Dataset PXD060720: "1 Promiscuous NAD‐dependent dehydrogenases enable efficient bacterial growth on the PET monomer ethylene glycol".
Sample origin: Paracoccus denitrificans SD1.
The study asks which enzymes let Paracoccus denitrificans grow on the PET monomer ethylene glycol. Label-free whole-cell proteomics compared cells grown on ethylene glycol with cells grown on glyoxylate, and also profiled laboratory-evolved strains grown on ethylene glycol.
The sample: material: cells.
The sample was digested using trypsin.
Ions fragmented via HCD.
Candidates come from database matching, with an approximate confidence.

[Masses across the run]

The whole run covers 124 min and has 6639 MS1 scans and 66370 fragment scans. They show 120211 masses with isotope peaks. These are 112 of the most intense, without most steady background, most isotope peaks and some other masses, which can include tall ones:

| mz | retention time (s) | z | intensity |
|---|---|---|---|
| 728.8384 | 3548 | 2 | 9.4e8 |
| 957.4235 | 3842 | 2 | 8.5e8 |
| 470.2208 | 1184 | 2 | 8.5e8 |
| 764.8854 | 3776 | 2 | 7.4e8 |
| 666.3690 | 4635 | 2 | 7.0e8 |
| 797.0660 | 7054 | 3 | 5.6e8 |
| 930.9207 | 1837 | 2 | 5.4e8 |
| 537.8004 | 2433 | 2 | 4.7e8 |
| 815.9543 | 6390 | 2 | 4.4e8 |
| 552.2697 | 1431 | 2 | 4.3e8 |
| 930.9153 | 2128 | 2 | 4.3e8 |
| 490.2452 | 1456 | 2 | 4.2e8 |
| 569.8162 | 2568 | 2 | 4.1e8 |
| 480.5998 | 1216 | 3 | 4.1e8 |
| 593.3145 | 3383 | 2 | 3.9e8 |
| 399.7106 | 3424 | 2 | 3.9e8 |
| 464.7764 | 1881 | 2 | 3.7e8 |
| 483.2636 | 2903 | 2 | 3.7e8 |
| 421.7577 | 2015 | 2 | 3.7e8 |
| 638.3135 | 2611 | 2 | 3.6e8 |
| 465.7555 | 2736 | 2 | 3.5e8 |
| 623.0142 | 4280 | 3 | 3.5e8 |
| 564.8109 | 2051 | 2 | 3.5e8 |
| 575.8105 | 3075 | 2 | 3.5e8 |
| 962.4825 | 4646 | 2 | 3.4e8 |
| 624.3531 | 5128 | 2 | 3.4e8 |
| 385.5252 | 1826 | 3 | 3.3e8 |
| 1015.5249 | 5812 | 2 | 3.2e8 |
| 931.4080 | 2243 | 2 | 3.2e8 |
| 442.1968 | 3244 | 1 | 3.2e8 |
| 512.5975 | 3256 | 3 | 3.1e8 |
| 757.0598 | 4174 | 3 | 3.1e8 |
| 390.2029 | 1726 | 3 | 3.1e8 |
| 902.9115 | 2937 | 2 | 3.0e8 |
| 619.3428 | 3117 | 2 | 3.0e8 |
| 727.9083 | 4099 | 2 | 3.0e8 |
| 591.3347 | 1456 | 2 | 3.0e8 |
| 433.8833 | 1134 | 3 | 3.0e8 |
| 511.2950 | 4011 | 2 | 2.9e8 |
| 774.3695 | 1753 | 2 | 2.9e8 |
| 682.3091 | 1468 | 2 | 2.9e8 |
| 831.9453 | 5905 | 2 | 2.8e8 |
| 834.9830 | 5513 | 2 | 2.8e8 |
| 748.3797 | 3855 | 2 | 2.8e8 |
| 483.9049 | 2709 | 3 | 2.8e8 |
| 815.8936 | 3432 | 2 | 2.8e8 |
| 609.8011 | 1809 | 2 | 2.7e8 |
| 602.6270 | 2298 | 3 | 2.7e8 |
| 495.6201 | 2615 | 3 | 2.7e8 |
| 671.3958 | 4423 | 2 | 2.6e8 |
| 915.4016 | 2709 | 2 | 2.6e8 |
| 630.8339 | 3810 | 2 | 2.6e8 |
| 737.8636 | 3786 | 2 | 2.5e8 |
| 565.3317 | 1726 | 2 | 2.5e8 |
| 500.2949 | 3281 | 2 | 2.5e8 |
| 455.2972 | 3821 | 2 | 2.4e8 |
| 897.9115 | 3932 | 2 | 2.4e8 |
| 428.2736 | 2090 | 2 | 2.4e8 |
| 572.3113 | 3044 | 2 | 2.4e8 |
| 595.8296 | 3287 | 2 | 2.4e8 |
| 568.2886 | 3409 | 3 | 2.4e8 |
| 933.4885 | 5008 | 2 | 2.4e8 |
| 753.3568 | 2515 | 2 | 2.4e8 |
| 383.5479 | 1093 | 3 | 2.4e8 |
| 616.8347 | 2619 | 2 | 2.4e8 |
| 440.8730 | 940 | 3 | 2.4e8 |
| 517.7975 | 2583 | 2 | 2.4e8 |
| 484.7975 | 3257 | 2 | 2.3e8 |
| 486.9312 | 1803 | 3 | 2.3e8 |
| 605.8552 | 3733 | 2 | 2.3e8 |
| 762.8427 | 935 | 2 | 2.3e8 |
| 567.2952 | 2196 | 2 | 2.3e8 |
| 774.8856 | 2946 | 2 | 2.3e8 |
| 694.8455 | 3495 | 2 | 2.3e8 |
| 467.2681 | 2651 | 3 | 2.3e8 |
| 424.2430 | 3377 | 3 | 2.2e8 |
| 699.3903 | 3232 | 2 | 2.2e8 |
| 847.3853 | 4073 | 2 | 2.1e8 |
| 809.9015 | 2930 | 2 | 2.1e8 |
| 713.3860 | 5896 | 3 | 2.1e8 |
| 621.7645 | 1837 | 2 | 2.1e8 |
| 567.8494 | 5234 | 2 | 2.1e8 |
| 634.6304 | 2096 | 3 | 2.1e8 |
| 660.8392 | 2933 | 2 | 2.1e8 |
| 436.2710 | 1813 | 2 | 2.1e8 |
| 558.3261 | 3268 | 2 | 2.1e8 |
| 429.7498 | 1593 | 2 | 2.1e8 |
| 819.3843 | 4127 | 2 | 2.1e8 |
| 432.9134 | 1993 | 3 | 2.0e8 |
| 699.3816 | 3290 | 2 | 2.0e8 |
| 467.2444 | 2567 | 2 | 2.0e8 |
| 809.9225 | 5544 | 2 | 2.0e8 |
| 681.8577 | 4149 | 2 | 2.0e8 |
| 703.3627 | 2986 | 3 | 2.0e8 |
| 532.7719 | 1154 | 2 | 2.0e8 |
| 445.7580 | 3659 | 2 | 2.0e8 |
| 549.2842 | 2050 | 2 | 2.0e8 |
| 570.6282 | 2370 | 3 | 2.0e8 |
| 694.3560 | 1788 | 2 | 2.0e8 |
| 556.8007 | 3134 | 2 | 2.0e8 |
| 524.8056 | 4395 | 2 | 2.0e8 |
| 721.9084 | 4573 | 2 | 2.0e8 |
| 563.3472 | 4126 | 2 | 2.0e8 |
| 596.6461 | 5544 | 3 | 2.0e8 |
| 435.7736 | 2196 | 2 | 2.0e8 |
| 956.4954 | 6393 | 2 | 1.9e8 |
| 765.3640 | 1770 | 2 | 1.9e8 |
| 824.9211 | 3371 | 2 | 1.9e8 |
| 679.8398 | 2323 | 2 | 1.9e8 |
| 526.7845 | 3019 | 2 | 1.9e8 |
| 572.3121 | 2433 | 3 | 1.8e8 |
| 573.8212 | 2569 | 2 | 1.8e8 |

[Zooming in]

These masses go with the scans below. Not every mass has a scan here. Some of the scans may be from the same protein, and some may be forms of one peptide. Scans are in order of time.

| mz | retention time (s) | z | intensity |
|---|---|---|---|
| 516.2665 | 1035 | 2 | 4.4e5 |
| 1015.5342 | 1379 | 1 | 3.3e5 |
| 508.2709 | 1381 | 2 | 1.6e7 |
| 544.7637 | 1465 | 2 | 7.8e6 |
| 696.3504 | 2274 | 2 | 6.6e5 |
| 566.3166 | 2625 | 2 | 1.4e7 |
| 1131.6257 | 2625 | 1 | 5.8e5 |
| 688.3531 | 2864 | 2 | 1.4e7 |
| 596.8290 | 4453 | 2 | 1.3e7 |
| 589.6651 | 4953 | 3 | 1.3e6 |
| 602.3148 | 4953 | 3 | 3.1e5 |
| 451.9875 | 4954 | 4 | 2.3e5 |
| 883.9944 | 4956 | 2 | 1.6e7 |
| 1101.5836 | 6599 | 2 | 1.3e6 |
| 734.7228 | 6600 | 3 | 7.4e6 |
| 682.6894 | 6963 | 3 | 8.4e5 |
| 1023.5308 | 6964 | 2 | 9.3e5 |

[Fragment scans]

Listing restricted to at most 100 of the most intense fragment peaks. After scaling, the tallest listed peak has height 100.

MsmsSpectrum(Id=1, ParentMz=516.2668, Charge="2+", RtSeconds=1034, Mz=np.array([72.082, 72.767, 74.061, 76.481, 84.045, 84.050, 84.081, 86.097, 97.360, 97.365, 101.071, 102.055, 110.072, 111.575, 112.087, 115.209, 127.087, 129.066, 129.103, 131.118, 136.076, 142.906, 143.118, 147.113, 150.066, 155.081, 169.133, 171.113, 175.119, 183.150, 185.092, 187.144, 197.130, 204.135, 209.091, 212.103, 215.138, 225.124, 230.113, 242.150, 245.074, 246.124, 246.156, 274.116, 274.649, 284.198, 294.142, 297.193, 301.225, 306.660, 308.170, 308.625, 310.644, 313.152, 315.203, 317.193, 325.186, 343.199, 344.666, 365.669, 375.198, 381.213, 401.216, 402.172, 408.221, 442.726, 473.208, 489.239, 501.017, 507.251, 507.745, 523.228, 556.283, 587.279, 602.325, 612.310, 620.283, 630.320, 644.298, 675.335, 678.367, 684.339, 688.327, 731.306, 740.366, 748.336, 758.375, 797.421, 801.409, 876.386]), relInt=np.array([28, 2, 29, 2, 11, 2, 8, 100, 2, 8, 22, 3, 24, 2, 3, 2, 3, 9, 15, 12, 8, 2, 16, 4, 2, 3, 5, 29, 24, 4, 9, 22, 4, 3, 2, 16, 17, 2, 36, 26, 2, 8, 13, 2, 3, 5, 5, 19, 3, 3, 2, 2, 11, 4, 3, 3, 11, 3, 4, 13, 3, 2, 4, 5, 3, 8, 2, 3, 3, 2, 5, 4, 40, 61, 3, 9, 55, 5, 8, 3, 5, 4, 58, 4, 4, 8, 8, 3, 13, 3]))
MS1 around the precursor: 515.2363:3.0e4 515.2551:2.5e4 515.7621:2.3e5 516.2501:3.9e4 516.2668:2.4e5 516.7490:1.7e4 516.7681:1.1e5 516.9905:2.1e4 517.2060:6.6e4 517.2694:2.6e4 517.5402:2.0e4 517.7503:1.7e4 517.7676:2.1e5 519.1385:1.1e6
Fragment ions: Imm-V (72.082), Imm-Q-NH3 (84.045), Imm-L/I (86.097), Imm-Q (101.071), Imm-R-NH3 (112.087), a2 (143.118), b2 (171.113), y1 (175.119), internal-PGG (212.103), b3 (284.198), y6 2+ (310.644), y7-H2O 2+ (365.669), y5 (523.228), y6-CH4SO (556.283), y6 (620.283), y7-CH4SO (684.339), y7-NH3 (731.306), y7 (748.336), y8-CH4SO (797.421)
ID: AVIQPGGSM(+15.99)R (prob. 90%)
From: Bifunctional purine biosynthesis protein PurH (purH, A1B5K8)

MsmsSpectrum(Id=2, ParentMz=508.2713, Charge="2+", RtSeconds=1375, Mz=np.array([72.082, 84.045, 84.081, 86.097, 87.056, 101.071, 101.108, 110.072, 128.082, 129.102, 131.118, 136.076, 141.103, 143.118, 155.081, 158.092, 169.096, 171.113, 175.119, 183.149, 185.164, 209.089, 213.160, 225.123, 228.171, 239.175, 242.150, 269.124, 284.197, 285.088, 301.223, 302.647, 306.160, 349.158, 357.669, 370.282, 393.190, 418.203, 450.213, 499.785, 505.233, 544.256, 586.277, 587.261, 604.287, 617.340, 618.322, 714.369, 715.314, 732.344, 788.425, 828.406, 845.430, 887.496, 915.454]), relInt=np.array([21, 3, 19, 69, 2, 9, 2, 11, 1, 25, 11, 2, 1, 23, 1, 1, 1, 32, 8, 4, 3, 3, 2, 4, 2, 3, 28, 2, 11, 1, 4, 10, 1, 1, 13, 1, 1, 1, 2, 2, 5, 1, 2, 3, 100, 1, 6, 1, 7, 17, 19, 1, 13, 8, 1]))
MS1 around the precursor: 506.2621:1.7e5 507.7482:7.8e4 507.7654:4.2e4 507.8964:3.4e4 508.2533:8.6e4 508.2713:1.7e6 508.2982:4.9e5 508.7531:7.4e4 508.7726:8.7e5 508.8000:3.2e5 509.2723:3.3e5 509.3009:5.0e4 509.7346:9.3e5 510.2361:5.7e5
Relative to scan 1, this peptide measures about 15.99 Da lighter. The peaks in common include scan 1's b2, b3 and y1. Shifted by that mass, divided by the ion's charge: scan 1's y6 to 604.287, y6 2+ to 302.647, y7 to 732.344.
Fragment ions: Imm-V (72.082), Imm-Q-NH3 (84.045), Imm-L/I (86.097), Imm-Q (101.071), a2 (143.118), internal-PG (155.081), y1-NH3 (158.092), b2 (171.113), y1 (175.119), internal-VI-CO (185.164), internal-VI (213.160), internal-IQ (242.150), b3 (284.197), y6 2+ (302.647), y2 (306.160), y7-H2O 2+ (357.669), y3 (393.190), y4 (450.213), y6-H2O (586.277), y6-NH3 (587.261), y6 (604.287), y7-NH3 (715.314), y7 (732.344), y8-NH3 (828.406), y8 (845.430)
ID: AVIQPGGSMR (prob. 99%)
From: Bifunctional purine biosynthesis protein PurH (purH, A1B5K8)

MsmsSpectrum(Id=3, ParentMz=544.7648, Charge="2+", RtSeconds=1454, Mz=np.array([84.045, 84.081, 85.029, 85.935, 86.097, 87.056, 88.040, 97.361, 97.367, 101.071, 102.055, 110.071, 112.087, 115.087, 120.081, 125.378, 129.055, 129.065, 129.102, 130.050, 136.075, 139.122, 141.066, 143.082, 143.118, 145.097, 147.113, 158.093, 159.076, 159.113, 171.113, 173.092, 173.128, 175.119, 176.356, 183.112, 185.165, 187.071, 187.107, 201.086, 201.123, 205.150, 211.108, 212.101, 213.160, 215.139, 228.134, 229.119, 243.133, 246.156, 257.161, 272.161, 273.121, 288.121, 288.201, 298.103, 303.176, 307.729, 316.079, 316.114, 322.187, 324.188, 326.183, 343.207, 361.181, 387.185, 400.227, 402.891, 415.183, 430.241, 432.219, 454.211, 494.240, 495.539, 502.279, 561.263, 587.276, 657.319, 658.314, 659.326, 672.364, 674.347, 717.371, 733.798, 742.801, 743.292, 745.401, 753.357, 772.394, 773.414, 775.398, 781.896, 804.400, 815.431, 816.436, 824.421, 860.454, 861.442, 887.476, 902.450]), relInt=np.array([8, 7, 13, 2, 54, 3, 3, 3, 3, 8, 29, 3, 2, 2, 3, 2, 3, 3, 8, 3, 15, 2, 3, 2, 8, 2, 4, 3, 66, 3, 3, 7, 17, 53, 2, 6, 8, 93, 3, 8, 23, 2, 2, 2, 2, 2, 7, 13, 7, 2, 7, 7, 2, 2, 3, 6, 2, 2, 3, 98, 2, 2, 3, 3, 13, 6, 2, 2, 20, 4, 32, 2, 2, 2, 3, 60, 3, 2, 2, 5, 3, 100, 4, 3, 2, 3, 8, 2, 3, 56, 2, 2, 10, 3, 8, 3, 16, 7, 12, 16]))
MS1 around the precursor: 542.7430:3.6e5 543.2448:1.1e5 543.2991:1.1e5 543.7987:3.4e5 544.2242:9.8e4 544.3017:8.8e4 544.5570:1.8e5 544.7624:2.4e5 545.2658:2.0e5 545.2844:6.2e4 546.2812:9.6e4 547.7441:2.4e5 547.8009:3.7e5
Fragment ions: Imm-E-H2O (84.045), Imm-L/I (86.097), a1 (88.040), Imm-E (102.055), Imm-R-NH3 (112.087), internal-AA-CO (115.087), internal-AA (143.082), y1-NH3 (158.093), a2 (159.076), internal-AE-CO (173.092), y1 (175.119), internal-VI-CO (185.165), b2 (187.071), internal-AE (201.086), internal-EV-CO (201.123), internal-EV-H2O (211.108), internal-VI (213.160), internal-IE-CO (215.139), internal-EV (229.119), internal-IE (243.133), y2-NH3 (273.121), a3 (288.121), b3-H2O (298.103), b3 (316.114), y3 (361.181), a4 (387.185), b4 (415.183), y4 (432.219), y5 (561.263), y6 (674.347), y7 (773.414), y8 (902.450)
ID: DAEVIEAADR (prob. 99%)
From: Bifunctional purine biosynthesis protein PurH (purH, A1B5K8)

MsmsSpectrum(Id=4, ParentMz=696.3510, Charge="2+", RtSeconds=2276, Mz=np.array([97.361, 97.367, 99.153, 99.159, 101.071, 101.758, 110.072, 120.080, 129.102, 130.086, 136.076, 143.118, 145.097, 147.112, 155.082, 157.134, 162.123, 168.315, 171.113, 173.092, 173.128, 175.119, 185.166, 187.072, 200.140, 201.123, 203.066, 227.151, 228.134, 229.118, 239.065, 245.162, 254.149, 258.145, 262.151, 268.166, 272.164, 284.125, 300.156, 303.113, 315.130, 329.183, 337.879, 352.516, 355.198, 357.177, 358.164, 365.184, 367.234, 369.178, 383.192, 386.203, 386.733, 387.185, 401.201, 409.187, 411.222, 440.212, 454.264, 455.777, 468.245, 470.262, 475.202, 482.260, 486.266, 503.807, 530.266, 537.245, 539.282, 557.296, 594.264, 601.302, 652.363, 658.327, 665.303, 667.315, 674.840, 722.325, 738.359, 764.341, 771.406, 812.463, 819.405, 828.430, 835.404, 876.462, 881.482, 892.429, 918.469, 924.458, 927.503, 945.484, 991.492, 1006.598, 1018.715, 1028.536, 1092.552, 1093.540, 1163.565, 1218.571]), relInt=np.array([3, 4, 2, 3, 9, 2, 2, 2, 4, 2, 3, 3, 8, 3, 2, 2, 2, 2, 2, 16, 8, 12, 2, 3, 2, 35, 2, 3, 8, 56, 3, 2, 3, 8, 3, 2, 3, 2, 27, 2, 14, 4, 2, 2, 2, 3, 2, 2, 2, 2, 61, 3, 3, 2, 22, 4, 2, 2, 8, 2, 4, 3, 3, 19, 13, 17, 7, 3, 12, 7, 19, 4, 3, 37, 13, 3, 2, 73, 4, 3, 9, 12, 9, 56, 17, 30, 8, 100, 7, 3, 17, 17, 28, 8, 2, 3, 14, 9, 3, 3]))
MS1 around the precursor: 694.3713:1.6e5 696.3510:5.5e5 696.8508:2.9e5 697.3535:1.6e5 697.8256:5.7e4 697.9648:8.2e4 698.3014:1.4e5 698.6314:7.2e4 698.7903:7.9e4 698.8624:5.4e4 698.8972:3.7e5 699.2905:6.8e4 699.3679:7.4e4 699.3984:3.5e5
Fragment ions: Imm-Q (101.071), internal-GI-CO (143.118), internal-AT-CO (145.097), internal-AT-H2O (155.082), internal-GI (171.113), internal-AT (173.092), y1 (175.119), a2 (201.123), internal-GIG (228.134), b2 (229.118), internal-TVG (258.145), y2 (262.151), a3 (272.164), b3 (300.156), internal-ATVG (329.183), b4-H2O (383.192), b4 (401.201), y3 (409.187), b5-H2O (482.260), y5-CH4SO (530.266), y4 (537.245), b6-H2O (539.282), b6 (557.296), y5 (594.264), y6-CH4SO (601.302), b7-H2O (652.363), y7-CH4SO (658.327), y6 (665.303), y7 (722.325), y8-CH4SO (771.406), y9-CH4SO (828.430), y8 (835.404), y9 (892.429), y10-CH4SO (927.503), y10 (991.492), y11 (1092.552)
ID: DLATVGIGAGQM(+15.99)SR (prob. 99%)
From: Bifunctional purine biosynthesis protein PurH (purH, A1B5K8)

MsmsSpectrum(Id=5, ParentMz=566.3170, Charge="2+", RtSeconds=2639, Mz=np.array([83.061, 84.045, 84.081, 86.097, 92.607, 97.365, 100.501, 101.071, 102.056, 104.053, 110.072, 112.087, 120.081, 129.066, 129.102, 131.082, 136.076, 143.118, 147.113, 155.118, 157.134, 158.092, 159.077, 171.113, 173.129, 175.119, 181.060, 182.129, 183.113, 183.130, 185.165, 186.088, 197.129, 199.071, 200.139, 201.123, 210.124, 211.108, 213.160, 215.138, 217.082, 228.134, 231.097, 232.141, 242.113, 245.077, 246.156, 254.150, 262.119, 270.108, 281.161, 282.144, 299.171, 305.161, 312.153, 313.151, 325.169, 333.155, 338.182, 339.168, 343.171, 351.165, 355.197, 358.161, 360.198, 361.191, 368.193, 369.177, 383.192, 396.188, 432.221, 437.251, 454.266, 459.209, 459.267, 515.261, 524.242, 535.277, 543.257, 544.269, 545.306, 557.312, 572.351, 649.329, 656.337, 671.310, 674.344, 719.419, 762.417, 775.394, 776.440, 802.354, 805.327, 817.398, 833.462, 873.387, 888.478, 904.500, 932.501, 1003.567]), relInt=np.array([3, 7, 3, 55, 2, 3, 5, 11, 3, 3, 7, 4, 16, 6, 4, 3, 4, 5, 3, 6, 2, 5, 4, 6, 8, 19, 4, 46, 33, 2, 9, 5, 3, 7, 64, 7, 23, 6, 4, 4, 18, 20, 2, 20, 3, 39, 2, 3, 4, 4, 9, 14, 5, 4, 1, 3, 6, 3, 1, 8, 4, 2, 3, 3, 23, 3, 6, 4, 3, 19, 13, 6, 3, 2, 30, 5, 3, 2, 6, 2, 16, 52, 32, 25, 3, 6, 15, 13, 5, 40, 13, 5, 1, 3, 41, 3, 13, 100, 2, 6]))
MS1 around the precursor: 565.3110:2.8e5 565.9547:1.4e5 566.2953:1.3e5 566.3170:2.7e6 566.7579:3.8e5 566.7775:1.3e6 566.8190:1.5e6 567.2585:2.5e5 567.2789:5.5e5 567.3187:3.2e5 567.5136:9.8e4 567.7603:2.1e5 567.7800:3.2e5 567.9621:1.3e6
Fragment ions: Imm-Q-NH3 (84.045), Imm-L/I (86.097), a1 (101.071), Imm-R-NH3 (112.087), Imm-F (120.081), internal-AG (129.066), internal-VA-CO (143.118), y1-NH3 (158.092), internal-VA (171.113), y1 (175.119), internal-LV-CO (185.165), internal-QG (186.088), a2 (200.139), b2-H2O (210.124), b2-NH3 (211.108), internal-LV (213.160), b2 (228.134), y2 (232.141), internal-GGF (262.119), b3-H2O (281.161), b3-NH3 (282.144), b3 (299.171), internal-AGGF (333.155), b4-H2O (338.182), b4-NH3 (339.168), y3-NH3 (343.171), y3 (360.198), b5-NH3 (396.188), y4 (459.267), b6-NH3 (543.257), precursor-H2O 2+ (557.312), y5 (572.351), b7-NH3 (656.337), y6 (719.419), y7 (776.440), y8 (833.462), y9 (904.500), y10 (1003.567)
ID: QVAGGFLVQGR (prob. 99%)
From: Bifunctional purine biosynthesis protein PurH (purH, A1B5K8)

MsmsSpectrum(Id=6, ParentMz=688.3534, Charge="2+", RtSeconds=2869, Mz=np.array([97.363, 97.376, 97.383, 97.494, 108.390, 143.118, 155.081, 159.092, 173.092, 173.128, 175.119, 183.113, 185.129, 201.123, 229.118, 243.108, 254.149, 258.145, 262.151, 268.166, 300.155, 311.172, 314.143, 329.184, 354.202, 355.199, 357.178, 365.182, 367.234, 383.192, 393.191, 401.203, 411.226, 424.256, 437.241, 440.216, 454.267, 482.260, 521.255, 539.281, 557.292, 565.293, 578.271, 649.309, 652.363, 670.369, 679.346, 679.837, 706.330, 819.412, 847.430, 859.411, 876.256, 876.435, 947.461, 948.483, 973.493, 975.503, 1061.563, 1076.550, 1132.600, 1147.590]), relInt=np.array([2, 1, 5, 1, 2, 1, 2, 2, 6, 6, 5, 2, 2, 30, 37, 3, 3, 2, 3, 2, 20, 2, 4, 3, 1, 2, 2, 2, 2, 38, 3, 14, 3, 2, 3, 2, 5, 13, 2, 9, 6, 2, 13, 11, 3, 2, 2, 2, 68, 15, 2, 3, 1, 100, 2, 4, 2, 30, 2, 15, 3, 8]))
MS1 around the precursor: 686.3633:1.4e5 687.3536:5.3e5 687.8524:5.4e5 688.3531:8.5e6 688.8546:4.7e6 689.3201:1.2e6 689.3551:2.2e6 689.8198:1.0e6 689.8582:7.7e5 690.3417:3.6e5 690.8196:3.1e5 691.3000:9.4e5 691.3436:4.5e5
Against scan 4, this peptide measures about 16.00 Da lighter. Recurring here: scan 4's b2, b3, b4, b6, y1 and y2. Moved by the same mass: that scan's y3 to 393.191, y4 to 521.255, y5 to 578.271, y6 to 649.309, y7 to 706.330.
Fragment ions: internal-AT-H2O (155.081), internal-AT (173.092), y1 (175.119), internal-LA (185.129), a2 (201.123), b2 (229.118), internal-TVG (258.145), y2 (262.151), b3 (300.155), internal-ATVG (329.184), b4-H2O (383.192), y3 (393.191), b4 (401.203), b5-H2O (482.260), y4 (521.255), b6-H2O (539.281), b6 (557.292), y12-H2O 2+ (565.293), y5 (578.271), y6 (649.309), b7-H2O (652.363), precursor-H2O 2+ (679.346), precursor-NH3 2+ (679.837), y7 (706.330), y8 (819.412), y9-NH3 (859.411), y9 (876.435), y10 (975.503), y11 (1076.550), y12 (1147.590)
ID: DLATVGIGAGQMSR (prob. 99%)
From: Bifunctional purine biosynthesis protein PurH (purH, A1B5K8)

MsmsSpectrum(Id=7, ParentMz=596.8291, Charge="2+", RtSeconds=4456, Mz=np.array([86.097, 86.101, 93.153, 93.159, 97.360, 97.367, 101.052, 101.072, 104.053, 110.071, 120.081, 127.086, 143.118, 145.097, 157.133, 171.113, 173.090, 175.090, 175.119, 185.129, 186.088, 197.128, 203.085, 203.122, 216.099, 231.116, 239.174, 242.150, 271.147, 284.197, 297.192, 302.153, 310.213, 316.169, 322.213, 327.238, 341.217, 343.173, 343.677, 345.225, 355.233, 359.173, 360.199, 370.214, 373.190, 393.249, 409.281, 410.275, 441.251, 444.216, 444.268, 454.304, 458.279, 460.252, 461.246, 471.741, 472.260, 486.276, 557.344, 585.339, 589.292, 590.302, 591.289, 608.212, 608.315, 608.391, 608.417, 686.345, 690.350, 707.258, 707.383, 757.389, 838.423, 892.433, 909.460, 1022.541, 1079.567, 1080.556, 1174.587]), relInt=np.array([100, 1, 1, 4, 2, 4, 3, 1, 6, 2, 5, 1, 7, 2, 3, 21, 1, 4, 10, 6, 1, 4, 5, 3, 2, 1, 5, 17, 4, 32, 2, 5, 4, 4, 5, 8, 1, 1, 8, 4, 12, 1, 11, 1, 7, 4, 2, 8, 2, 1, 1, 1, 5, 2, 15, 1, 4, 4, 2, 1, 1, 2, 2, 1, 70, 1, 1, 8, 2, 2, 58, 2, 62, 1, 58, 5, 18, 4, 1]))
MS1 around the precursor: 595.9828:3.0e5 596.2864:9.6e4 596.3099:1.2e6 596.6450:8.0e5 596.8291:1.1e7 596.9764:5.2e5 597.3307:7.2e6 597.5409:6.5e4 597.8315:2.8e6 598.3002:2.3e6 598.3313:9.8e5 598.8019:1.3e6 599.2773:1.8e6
Fragment ions: Imm-L/I (86.097), Imm-Q (101.072), Imm-M (104.053), Imm-F (120.081), a2 (143.118), internal-LA-CO (157.133), b2 (171.113), internal-AM-CO (175.090), y1 (175.119), internal-LA (185.129), internal-GQ (186.088), internal-AM (203.085), internal-MV-CO (203.122), internal-MV (231.116), internal-GLA (242.150), b3 (284.197), internal-AMV (302.153), internal-LAM (316.169), a4 (327.238), y3-NH3 (343.173), b4 (355.233), y3 (360.199), internal-GLAM (373.190), y4-NH3 (444.216), a5 (458.279), y4 (461.246), b5 (486.276), a6 (557.344), b6 (585.339), y5-H2O (590.302), y5-NH3 (591.289), y5 (608.315), y6-NH3 (690.350), y6 (707.383), y7 (838.423), y8-NH3 (892.433), y8 (909.460), y9 (1022.541), y10 (1079.567)
ID: LGLAMVFTGQR (prob. 99%)
From: Bifunctional purine biosynthesis protein PurH (purH, A1B5K8)

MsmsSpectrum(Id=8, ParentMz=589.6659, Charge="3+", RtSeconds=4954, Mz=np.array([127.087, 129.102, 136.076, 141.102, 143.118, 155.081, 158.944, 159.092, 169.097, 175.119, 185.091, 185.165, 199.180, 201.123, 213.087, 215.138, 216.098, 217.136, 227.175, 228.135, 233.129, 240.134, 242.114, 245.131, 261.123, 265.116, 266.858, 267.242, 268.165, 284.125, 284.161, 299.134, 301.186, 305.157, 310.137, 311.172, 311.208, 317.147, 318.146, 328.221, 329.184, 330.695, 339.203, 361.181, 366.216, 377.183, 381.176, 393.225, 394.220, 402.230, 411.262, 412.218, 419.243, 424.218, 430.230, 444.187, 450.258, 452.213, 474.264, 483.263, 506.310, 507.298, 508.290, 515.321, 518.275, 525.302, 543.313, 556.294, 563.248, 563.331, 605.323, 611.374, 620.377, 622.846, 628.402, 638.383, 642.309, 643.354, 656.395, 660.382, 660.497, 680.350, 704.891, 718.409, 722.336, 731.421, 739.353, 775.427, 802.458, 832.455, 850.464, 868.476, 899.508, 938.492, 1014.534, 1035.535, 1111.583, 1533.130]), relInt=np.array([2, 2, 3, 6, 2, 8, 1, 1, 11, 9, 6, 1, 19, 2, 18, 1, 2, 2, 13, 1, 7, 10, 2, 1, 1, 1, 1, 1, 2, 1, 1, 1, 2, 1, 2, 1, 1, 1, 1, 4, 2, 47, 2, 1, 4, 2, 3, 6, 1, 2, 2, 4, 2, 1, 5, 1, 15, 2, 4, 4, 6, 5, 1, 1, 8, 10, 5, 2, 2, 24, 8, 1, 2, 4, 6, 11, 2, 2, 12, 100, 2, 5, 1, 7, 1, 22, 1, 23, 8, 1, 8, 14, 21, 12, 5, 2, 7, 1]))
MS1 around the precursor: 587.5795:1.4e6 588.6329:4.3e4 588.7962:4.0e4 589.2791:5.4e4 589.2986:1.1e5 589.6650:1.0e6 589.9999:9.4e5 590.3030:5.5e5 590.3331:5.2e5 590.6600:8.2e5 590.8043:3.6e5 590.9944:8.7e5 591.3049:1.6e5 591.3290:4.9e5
Fragment ions: internal-PG-CO (127.087), internal-PA-CO (141.102), internal-PG (155.081), internal-PA (169.097), y1 (175.119), internal-PD-CO (185.091), a2 (199.180), internal-PD (213.087), internal-LT (215.138), internal-TGG (216.098), b2 (227.175), internal-GGL (228.135), internal-PAA (240.134), internal-GLP (268.165), internal-DPA (284.125), y2-NH3 (305.157), internal-PDP (310.137), internal-TTGG (317.147), b3 (328.221), internal-TGGL (329.184), y6 2+ (330.695), internal-APGL (339.203), y7 2+ (366.216), internal-PDPA (381.176), y3 (393.225), b4-H2O (411.262), y9 2+ (450.258), internal-PDPAA (452.213), y4 (506.310), a6 (515.321), b6-H2O (525.302), b6 (543.313), y11 2+ (556.294), y5 (563.331), a7 (628.402), b7-H2O (638.383), y6-NH3 (643.354), b7 (656.395), y6 (660.382), y7 (731.421), y8 (802.458), b9-H2O (850.464), b9 (868.476), y9 (899.508), y10 (1014.534), y11 (1111.583)
ID: LLTTGGLPDPAAPGLAFR (prob. 99%)
From: Bifunctional purine biosynthesis protein PurH (purH, A1B5K8)

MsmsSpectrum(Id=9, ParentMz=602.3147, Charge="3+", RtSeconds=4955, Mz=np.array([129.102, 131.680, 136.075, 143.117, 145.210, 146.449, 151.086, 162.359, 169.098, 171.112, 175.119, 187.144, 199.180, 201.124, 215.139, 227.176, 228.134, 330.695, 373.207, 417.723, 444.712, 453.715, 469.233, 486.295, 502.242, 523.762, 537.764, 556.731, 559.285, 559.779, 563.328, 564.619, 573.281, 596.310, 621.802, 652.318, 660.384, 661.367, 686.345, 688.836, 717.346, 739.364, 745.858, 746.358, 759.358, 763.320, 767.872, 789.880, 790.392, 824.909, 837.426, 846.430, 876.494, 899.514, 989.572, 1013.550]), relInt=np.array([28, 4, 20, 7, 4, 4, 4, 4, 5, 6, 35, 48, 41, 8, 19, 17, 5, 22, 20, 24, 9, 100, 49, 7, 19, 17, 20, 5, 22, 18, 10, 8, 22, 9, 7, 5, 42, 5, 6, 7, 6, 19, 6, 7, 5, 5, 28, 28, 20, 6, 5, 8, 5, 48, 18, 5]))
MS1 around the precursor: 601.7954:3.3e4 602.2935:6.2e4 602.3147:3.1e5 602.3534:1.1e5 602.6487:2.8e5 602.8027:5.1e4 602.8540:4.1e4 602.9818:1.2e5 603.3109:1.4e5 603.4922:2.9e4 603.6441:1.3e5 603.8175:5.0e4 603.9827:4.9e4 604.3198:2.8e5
Compared with scan 8, this peptide measures about 37.95 Da heavier. Shared peaks include scan 8's b2, y1, y5, y6, y6 2+ and y9.
Fragment ions: y1 (175.119), a2 (199.180), b2 (227.176), internal-GGL (228.134), y6 2+ (330.695), internal-LTTG (373.207), b5 (486.295), y5 (563.328), y17 3+ (564.619), precursor-H2O 3+ (596.310), y6 (660.384), y14 2+ (688.836), y15 2+ (739.364), y16 2+ (789.880), y17-H2O 2+ (837.426), y17 2+ (846.430), y9 (899.514)
ID: LLTTGGLPDPAAPGLAFR with a calcium ion in place of two protons (+37.947 Da); the site is not settled (prob. 90%)
From: Bifunctional purine biosynthesis protein PurH (purH, A1B5K8)

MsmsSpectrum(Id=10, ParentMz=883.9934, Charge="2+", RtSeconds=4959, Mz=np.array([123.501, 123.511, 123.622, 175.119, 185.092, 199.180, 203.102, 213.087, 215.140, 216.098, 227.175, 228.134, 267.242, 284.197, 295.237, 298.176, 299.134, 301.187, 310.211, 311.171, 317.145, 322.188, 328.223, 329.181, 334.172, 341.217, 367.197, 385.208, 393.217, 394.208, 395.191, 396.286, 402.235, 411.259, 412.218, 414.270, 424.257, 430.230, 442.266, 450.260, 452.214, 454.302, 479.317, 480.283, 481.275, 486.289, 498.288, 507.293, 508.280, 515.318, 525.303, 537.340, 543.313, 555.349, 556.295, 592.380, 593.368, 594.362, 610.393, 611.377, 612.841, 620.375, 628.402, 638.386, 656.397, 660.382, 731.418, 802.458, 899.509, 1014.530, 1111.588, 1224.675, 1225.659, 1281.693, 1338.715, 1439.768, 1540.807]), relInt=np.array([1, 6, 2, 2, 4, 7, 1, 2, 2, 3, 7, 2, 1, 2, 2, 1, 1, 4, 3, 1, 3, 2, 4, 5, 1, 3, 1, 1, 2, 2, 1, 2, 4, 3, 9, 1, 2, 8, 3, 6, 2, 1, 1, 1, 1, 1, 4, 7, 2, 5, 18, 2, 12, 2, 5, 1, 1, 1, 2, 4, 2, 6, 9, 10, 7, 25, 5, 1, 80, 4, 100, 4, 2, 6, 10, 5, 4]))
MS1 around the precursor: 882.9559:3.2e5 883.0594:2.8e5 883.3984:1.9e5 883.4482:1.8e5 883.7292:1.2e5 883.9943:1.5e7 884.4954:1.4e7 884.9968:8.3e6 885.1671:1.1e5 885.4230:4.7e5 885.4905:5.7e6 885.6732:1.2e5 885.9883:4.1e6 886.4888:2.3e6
The same neutral mass as scan 8, in a different charge state and at about the same time. The peaks in common include that scan's y6, y7, y8, y9, y9 2+, y10, y11 and y11 2+.
Fragment ions: y1 (175.119), internal-PD-CO (185.092), a2 (199.180), internal-TT (203.102), internal-PD (213.087), internal-LT (215.140), internal-TGG (216.098), b2 (227.175), internal-GGL (228.134), b3-H2O (310.211), internal-TTGG (317.145), y2 (322.188), b3 (328.223), internal-TGGL (329.181), internal-PAAPG (394.208), b4-H2O (411.259), y9 2+ (450.260), internal-PDPAA (452.214), b5 (486.289), internal-PAAPGL (507.293), a6 (515.318), b6-H2O (525.303), b6 (543.313), y11 2+ (556.295), y12 2+ (612.841), a7 (628.402), b7-H2O (638.386), b7 (656.397), y6 (660.382), y7 (731.418), y8 (802.458), y9 (899.509), y10 (1014.530), y11 (1111.588), y12 (1224.675), y13 (1281.693), y14 (1338.715), y15 (1439.768), y16 (1540.807)
ID: LLTTGGLPDPAAPGLAFR (prob. 99%)
From: Bifunctional purine biosynthesis protein PurH (purH, A1B5K8)

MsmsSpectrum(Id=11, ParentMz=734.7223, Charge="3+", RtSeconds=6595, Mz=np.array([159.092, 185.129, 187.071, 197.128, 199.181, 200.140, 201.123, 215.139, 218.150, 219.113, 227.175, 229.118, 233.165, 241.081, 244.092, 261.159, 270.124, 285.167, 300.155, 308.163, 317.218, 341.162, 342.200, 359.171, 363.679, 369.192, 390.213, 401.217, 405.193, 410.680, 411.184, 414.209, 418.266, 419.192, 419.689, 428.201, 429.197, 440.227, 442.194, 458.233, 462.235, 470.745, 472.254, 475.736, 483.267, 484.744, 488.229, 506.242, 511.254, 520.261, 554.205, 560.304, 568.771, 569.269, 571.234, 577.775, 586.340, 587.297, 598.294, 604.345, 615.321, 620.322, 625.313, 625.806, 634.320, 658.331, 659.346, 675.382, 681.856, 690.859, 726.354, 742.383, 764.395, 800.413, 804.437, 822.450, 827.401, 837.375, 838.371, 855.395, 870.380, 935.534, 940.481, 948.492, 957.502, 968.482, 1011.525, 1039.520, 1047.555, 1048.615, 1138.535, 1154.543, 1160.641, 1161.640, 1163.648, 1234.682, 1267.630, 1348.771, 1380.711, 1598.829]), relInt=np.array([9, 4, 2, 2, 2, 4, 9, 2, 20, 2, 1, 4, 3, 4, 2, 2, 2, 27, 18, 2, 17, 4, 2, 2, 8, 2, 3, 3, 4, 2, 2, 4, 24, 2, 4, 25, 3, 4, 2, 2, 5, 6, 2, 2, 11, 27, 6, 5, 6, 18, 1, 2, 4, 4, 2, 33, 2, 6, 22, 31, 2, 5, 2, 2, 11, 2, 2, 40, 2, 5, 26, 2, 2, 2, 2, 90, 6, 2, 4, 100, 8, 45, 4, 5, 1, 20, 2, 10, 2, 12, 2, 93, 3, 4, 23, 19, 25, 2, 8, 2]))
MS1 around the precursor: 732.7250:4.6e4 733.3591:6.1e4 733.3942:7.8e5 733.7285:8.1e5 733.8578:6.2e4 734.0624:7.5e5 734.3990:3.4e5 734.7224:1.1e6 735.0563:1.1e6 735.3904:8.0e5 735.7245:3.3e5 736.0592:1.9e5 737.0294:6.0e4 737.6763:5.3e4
Fragment ions: Imm-W (159.092), internal-LA (185.129), internal-AD (187.071), internal-LL-CO (199.181), y2-H2O (200.140), y2-NH3 (201.123), y2 (218.150), internal-FA (219.113), internal-LL (227.175), internal-DL (229.118), internal-LF-CO (233.165), internal-DQ (244.092), internal-LF (261.159), b2 (285.167), internal-LAD (300.155), y3 (317.218), internal-AWT-H2O (341.162), internal-DLL (342.200), internal-AWT (359.171), b6 2+ (363.679), internal-FAW (405.193), y4 (418.266), b7-H2O 2+ (419.192), b7-NH3 2+ (419.689), b7 2+ (428.201), internal-ELAD (429.197), internal-QPTD (442.194), b8-H2O 2+ (475.736), b4 (483.267), b8 2+ (484.744), internal-FAWT (506.242), b9-H2O 2+ (511.254), b9 2+ (520.261), b10-H2O 2+ (568.771), b10-H2O 2+ isotope (569.269), internal-PTDQE (571.234), b10 2+ (577.775), y5-H2O (586.340), b5 (598.294), y5 (604.345), b11-H2O 2+ (625.313), b11-NH3 2+ (625.806), b11 2+ (634.320), y6 (675.382), b12-H2O 2+ (681.856), b12 2+ (690.859), b6 (726.354), b13 2+ (764.395), y7-H2O (804.437), y7 (822.450), a7 (827.401), b7-NH3 (838.371), b7 (855.395), y8 (935.534), a8 (940.481), b8 (968.482), a9 (1011.525), b9 (1039.520), y9 (1048.615), b10 (1154.543), y10 (1163.648), y11 (1234.682), b11 (1267.630), b12 (1380.711), b14 (1598.829)
ID: RQPTDQELADLLFAWTVAK (prob. 99%)
From: Bifunctional purine biosynthesis protein PurH (purH, A1B5K8)

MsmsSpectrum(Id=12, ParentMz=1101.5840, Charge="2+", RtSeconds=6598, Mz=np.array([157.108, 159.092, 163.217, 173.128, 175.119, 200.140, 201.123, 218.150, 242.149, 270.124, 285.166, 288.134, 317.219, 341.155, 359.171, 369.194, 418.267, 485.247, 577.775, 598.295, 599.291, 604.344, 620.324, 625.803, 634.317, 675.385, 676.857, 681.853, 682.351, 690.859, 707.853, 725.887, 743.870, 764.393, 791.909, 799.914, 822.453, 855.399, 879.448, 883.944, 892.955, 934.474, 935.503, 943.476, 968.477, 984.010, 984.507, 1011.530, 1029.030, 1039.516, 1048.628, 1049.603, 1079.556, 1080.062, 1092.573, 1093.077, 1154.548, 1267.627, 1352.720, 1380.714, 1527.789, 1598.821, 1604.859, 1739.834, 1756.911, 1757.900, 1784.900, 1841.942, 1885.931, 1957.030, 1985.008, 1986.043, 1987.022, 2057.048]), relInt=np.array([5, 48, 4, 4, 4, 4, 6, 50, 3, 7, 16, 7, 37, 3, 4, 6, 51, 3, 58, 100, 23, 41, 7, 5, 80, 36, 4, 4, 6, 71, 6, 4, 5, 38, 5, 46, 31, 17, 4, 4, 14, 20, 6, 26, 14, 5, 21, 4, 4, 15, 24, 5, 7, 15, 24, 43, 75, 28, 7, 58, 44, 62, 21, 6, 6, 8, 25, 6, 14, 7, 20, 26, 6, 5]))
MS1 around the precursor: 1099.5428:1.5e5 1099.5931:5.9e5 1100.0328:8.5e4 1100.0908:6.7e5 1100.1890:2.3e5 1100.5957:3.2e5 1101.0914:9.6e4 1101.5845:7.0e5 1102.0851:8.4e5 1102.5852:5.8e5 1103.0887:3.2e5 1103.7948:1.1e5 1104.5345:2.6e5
The same neutral mass as scan 11, at another charge and at about the same time. Shared peaks include that scan's b14, y2, y3, y4, y5, y6, y7 and y9.
Fragment ions: Imm-W (159.092), y2-H2O (200.140), y2-NH3 (201.123), y2 (218.150), internal-WT-H2O (270.124), b2 (285.166), internal-WT (288.134), y3 (317.219), internal-AWT (359.171), y4 (418.267), b10 2+ (577.775), b5 (598.295), y5 (604.344), b11-NH3 2+ (625.803), b11 2+ (634.317), y6 (675.385), b12-H2O 2+ (681.853), b12-NH3 2+ (682.351), b12 2+ (690.859), b13 2+ (764.393), b14 2+ (799.914), y7 (822.453), b7 (855.399), b15-H2O 2+ (883.944), b15 2+ (892.955), b16-H2O 2+ (934.474), b16 2+ (943.476), b8 (968.477), b17-H2O 2+ (984.010), b17-NH3 2+ (984.507), b9 (1039.516), y9 (1048.628), precursor-H2O 2+ (1092.573), precursor-NH3 2+ (1093.077), b10 (1154.548), b11 (1267.627), a12 (1352.720), b12 (1380.714), b13 (1527.789), b14 (1598.821), y14 (1604.859), a15 (1756.911), a15 isotope (1757.900), b15 (1784.900), b16 (1885.931), a17 (1957.030), b17 (1985.008)
ID: RQPTDQELADLLFAWTVAK (prob. 99%)
From: Bifunctional purine biosynthesis protein PurH (purH, A1B5K8)

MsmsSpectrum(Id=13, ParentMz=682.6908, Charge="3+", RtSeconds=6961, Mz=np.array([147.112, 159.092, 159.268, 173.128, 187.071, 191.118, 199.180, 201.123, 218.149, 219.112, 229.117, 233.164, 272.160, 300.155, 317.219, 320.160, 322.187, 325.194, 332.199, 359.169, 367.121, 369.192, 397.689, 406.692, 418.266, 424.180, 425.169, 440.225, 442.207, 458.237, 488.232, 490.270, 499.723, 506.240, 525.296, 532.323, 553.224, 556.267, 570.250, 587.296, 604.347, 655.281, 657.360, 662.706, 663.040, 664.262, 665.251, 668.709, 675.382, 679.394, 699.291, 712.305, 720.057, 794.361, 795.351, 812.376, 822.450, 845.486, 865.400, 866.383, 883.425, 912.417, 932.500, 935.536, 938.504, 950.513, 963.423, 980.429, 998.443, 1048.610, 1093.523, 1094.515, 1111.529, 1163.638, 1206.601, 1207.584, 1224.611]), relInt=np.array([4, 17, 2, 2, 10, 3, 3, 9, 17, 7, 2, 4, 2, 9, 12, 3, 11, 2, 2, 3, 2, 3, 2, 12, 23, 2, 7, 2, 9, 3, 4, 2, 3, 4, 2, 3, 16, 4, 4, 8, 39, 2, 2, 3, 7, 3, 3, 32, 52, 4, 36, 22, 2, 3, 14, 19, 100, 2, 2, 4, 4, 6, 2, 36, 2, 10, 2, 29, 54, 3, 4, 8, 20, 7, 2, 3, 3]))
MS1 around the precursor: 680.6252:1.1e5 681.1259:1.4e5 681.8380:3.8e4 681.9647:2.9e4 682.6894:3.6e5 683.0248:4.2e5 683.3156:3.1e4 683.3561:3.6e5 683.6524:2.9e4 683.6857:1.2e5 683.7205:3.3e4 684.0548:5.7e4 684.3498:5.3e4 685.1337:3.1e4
Compared with scan 11, the neutral mass is about 156.09 Da lighter. Shared peaks include that scan's y3, y4, y5, y6, y7, y8, y9 and y10. Shifted by that mass: scan 11's b6 to 570.250 (b5 here), b7 to 699.291 (b6 here), b8 to 812.376 (b7 here), b9 to 883.425 (b8 here), b10 to 998.443 (b9 here).
Fragment ions: y1 (147.112), Imm-W (159.092), internal-AD (187.071), internal-FA-CO (191.118), y2-NH3 (201.123), y2 (218.149), internal-FA (219.112), internal-DL (229.117), internal-TVA (272.160), internal-LAD (300.155), y3 (317.219), internal-LFA (332.199), internal-AWT (359.169), y4 (418.266), b4-H2O (424.180), b4-NH3 (425.169), internal-AWTV (458.237), internal-FAWT (506.240), b5-NH3 (553.224), b5 (570.250), y5 (604.347), y6-H2O (657.360), y6 (675.382), b6 (699.291), b7-H2O (794.361), b7-NH3 (795.351), b7 (812.376), y7 (822.450), b8-H2O (865.400), b8-NH3 (866.383), b8 (883.425), y8 (935.536), b9-H2O (980.429), b9 (998.443), y9 (1048.610), b10-H2O (1093.523), b10-NH3 (1094.515), b10 (1111.529), y10 (1163.638), b11-H2O (1206.601), b11-NH3 (1207.584), b11 (1224.611)
ID: QPTDQELADLLFAWTVAK (prob. 99%)
From: Bifunctional purine biosynthesis protein PurH (purH, A1B5K8)
Probably mixed in: HPALLFVDGVSSIGSMDFR (3+), giving y2 (322.187), b5 (532.323), y5 (655.281), b6 (679.394), y6 (712.305), y8 (912.417), b9 (950.513)

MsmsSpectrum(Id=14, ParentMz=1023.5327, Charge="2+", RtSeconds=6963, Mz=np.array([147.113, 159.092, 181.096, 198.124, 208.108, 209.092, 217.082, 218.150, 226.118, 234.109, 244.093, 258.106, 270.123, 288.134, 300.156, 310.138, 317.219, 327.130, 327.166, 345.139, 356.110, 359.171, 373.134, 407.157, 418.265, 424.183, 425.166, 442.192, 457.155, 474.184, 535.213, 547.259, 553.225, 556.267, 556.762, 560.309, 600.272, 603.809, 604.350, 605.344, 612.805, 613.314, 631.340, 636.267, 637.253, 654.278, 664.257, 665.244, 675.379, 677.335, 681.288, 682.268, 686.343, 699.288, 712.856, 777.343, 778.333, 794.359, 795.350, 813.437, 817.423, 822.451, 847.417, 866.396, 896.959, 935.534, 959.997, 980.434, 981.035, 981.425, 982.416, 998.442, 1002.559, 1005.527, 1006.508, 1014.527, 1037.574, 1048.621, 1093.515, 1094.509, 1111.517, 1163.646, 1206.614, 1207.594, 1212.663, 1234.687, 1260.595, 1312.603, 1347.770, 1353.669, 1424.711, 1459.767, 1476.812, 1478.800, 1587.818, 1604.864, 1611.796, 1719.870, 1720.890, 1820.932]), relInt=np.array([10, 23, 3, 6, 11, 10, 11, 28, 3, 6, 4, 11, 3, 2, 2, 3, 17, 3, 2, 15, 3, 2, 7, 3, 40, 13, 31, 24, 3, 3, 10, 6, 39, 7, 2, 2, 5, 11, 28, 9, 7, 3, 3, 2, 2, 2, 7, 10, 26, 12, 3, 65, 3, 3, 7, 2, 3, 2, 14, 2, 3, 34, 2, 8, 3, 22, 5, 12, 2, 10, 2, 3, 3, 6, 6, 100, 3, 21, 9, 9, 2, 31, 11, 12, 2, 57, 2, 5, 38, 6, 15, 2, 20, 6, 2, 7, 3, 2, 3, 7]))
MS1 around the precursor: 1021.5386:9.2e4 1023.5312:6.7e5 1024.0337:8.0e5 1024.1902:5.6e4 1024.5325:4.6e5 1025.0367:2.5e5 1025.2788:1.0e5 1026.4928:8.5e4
Same neutral mass as scan 13, at another charge and at about the same time. Recurring here: that scan's y3, y4, y5, y6, y7, y8, y9 and y10.
Fragment ions: y1 (147.113), Imm-W (159.092), a2 (198.124), b2-H2O (208.108), b2-NH3 (209.092), internal-TD (217.082), y2 (218.150), b2 (226.118), internal-DQ (244.093), internal-QE (258.106), internal-WT-H2O (270.123), internal-WT (288.134), internal-LAD (300.156), b3-NH3 (310.138), y3 (317.219), internal-TDQ-H2O (327.130), b3 (327.166), internal-TDQ (345.139), internal-AWT (359.171), internal-DQE (373.134), y4 (418.265), b4-H2O (424.183), b4-NH3 (425.166), b4 (442.192), internal-TDQE (474.184), b5-NH3 (553.225), y5 (604.350), y6 (675.379), b6-H2O (681.288), b6-NH3 (682.268), b6 (699.288), b7-H2O (794.359), b7-NH3 (795.350), y7 (822.451), b8-NH3 (866.396), y8 (935.534), b9-H2O (980.434), b9-NH3 (981.425), b9 (998.442), precursor-H2O 2+ (1014.527), y9 (1048.621), b10-H2O (1093.515), b10-NH3 (1094.509), b10 (1111.517), y10 (1163.646), b11-H2O (1206.614), b11-NH3 (1207.594), y11 (1234.687), y12 (1347.770), b12-H2O (1353.669), b13-H2O (1424.711), y13-NH3 (1459.767), y13 (1476.812), y14 (1604.864), y16 (1820.932)
ID: QPTDQELADLLFAWTVAK (prob. 99%)
From: Bifunctional purine biosynthesis protein PurH (purH, A1B5K8)

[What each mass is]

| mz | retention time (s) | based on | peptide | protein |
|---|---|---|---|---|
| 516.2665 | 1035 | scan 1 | AVIQPGGSM(+15.99)R | purH |
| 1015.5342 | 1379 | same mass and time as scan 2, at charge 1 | AVIQPGGSMR | purH |
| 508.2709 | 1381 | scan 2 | AVIQPGGSMR | purH |
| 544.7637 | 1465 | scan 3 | DAEVIEAADR | purH |
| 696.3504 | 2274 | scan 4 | DLATVGIGAGQM(+15.99)SR | purH |
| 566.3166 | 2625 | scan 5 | QVAGGFLVQGR | purH |
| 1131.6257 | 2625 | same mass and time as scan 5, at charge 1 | QVAGGFLVQGR | purH |
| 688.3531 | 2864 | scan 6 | DLATVGIGAGQMSR | purH |
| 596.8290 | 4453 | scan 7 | LGLAMVFTGQR | purH |
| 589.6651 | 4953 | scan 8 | LLTTGGLPDPAAPGLAFR | purH |
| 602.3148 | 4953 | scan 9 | LLTTGGLPDPAAPGLAFR + a calcium ion in place of two protons (+37.947 Da) (site open) | purH |
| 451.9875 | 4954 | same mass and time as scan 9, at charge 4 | LLTTGGLPDPAAPGLAFR, carrying a calcium ion in place of two protons (+37.947 Da) at an undetermined site | purH |
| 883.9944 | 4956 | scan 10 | LLTTGGLPDPAAPGLAFR | purH |
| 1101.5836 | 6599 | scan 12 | RQPTDQELADLLFAWTVAK | purH |
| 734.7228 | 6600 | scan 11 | RQPTDQELADLLFAWTVAK | purH |
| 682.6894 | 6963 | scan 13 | QPTDQELADLLFAWTVAK | purH |
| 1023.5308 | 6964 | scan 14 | QPTDQELADLLFAWTVAK | purH |

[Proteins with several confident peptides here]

- Scans 1, 2, 3, 4, 5, 6, 7, 8, 9, 10, 11, 12, 13 and 14: 8 peptides of Bifunctional purine biosynthesis protein PurH (purH, A1B5K8). These scans cover residues 356-384, 400-418, 430-443 and 495-525 of its 529 residues.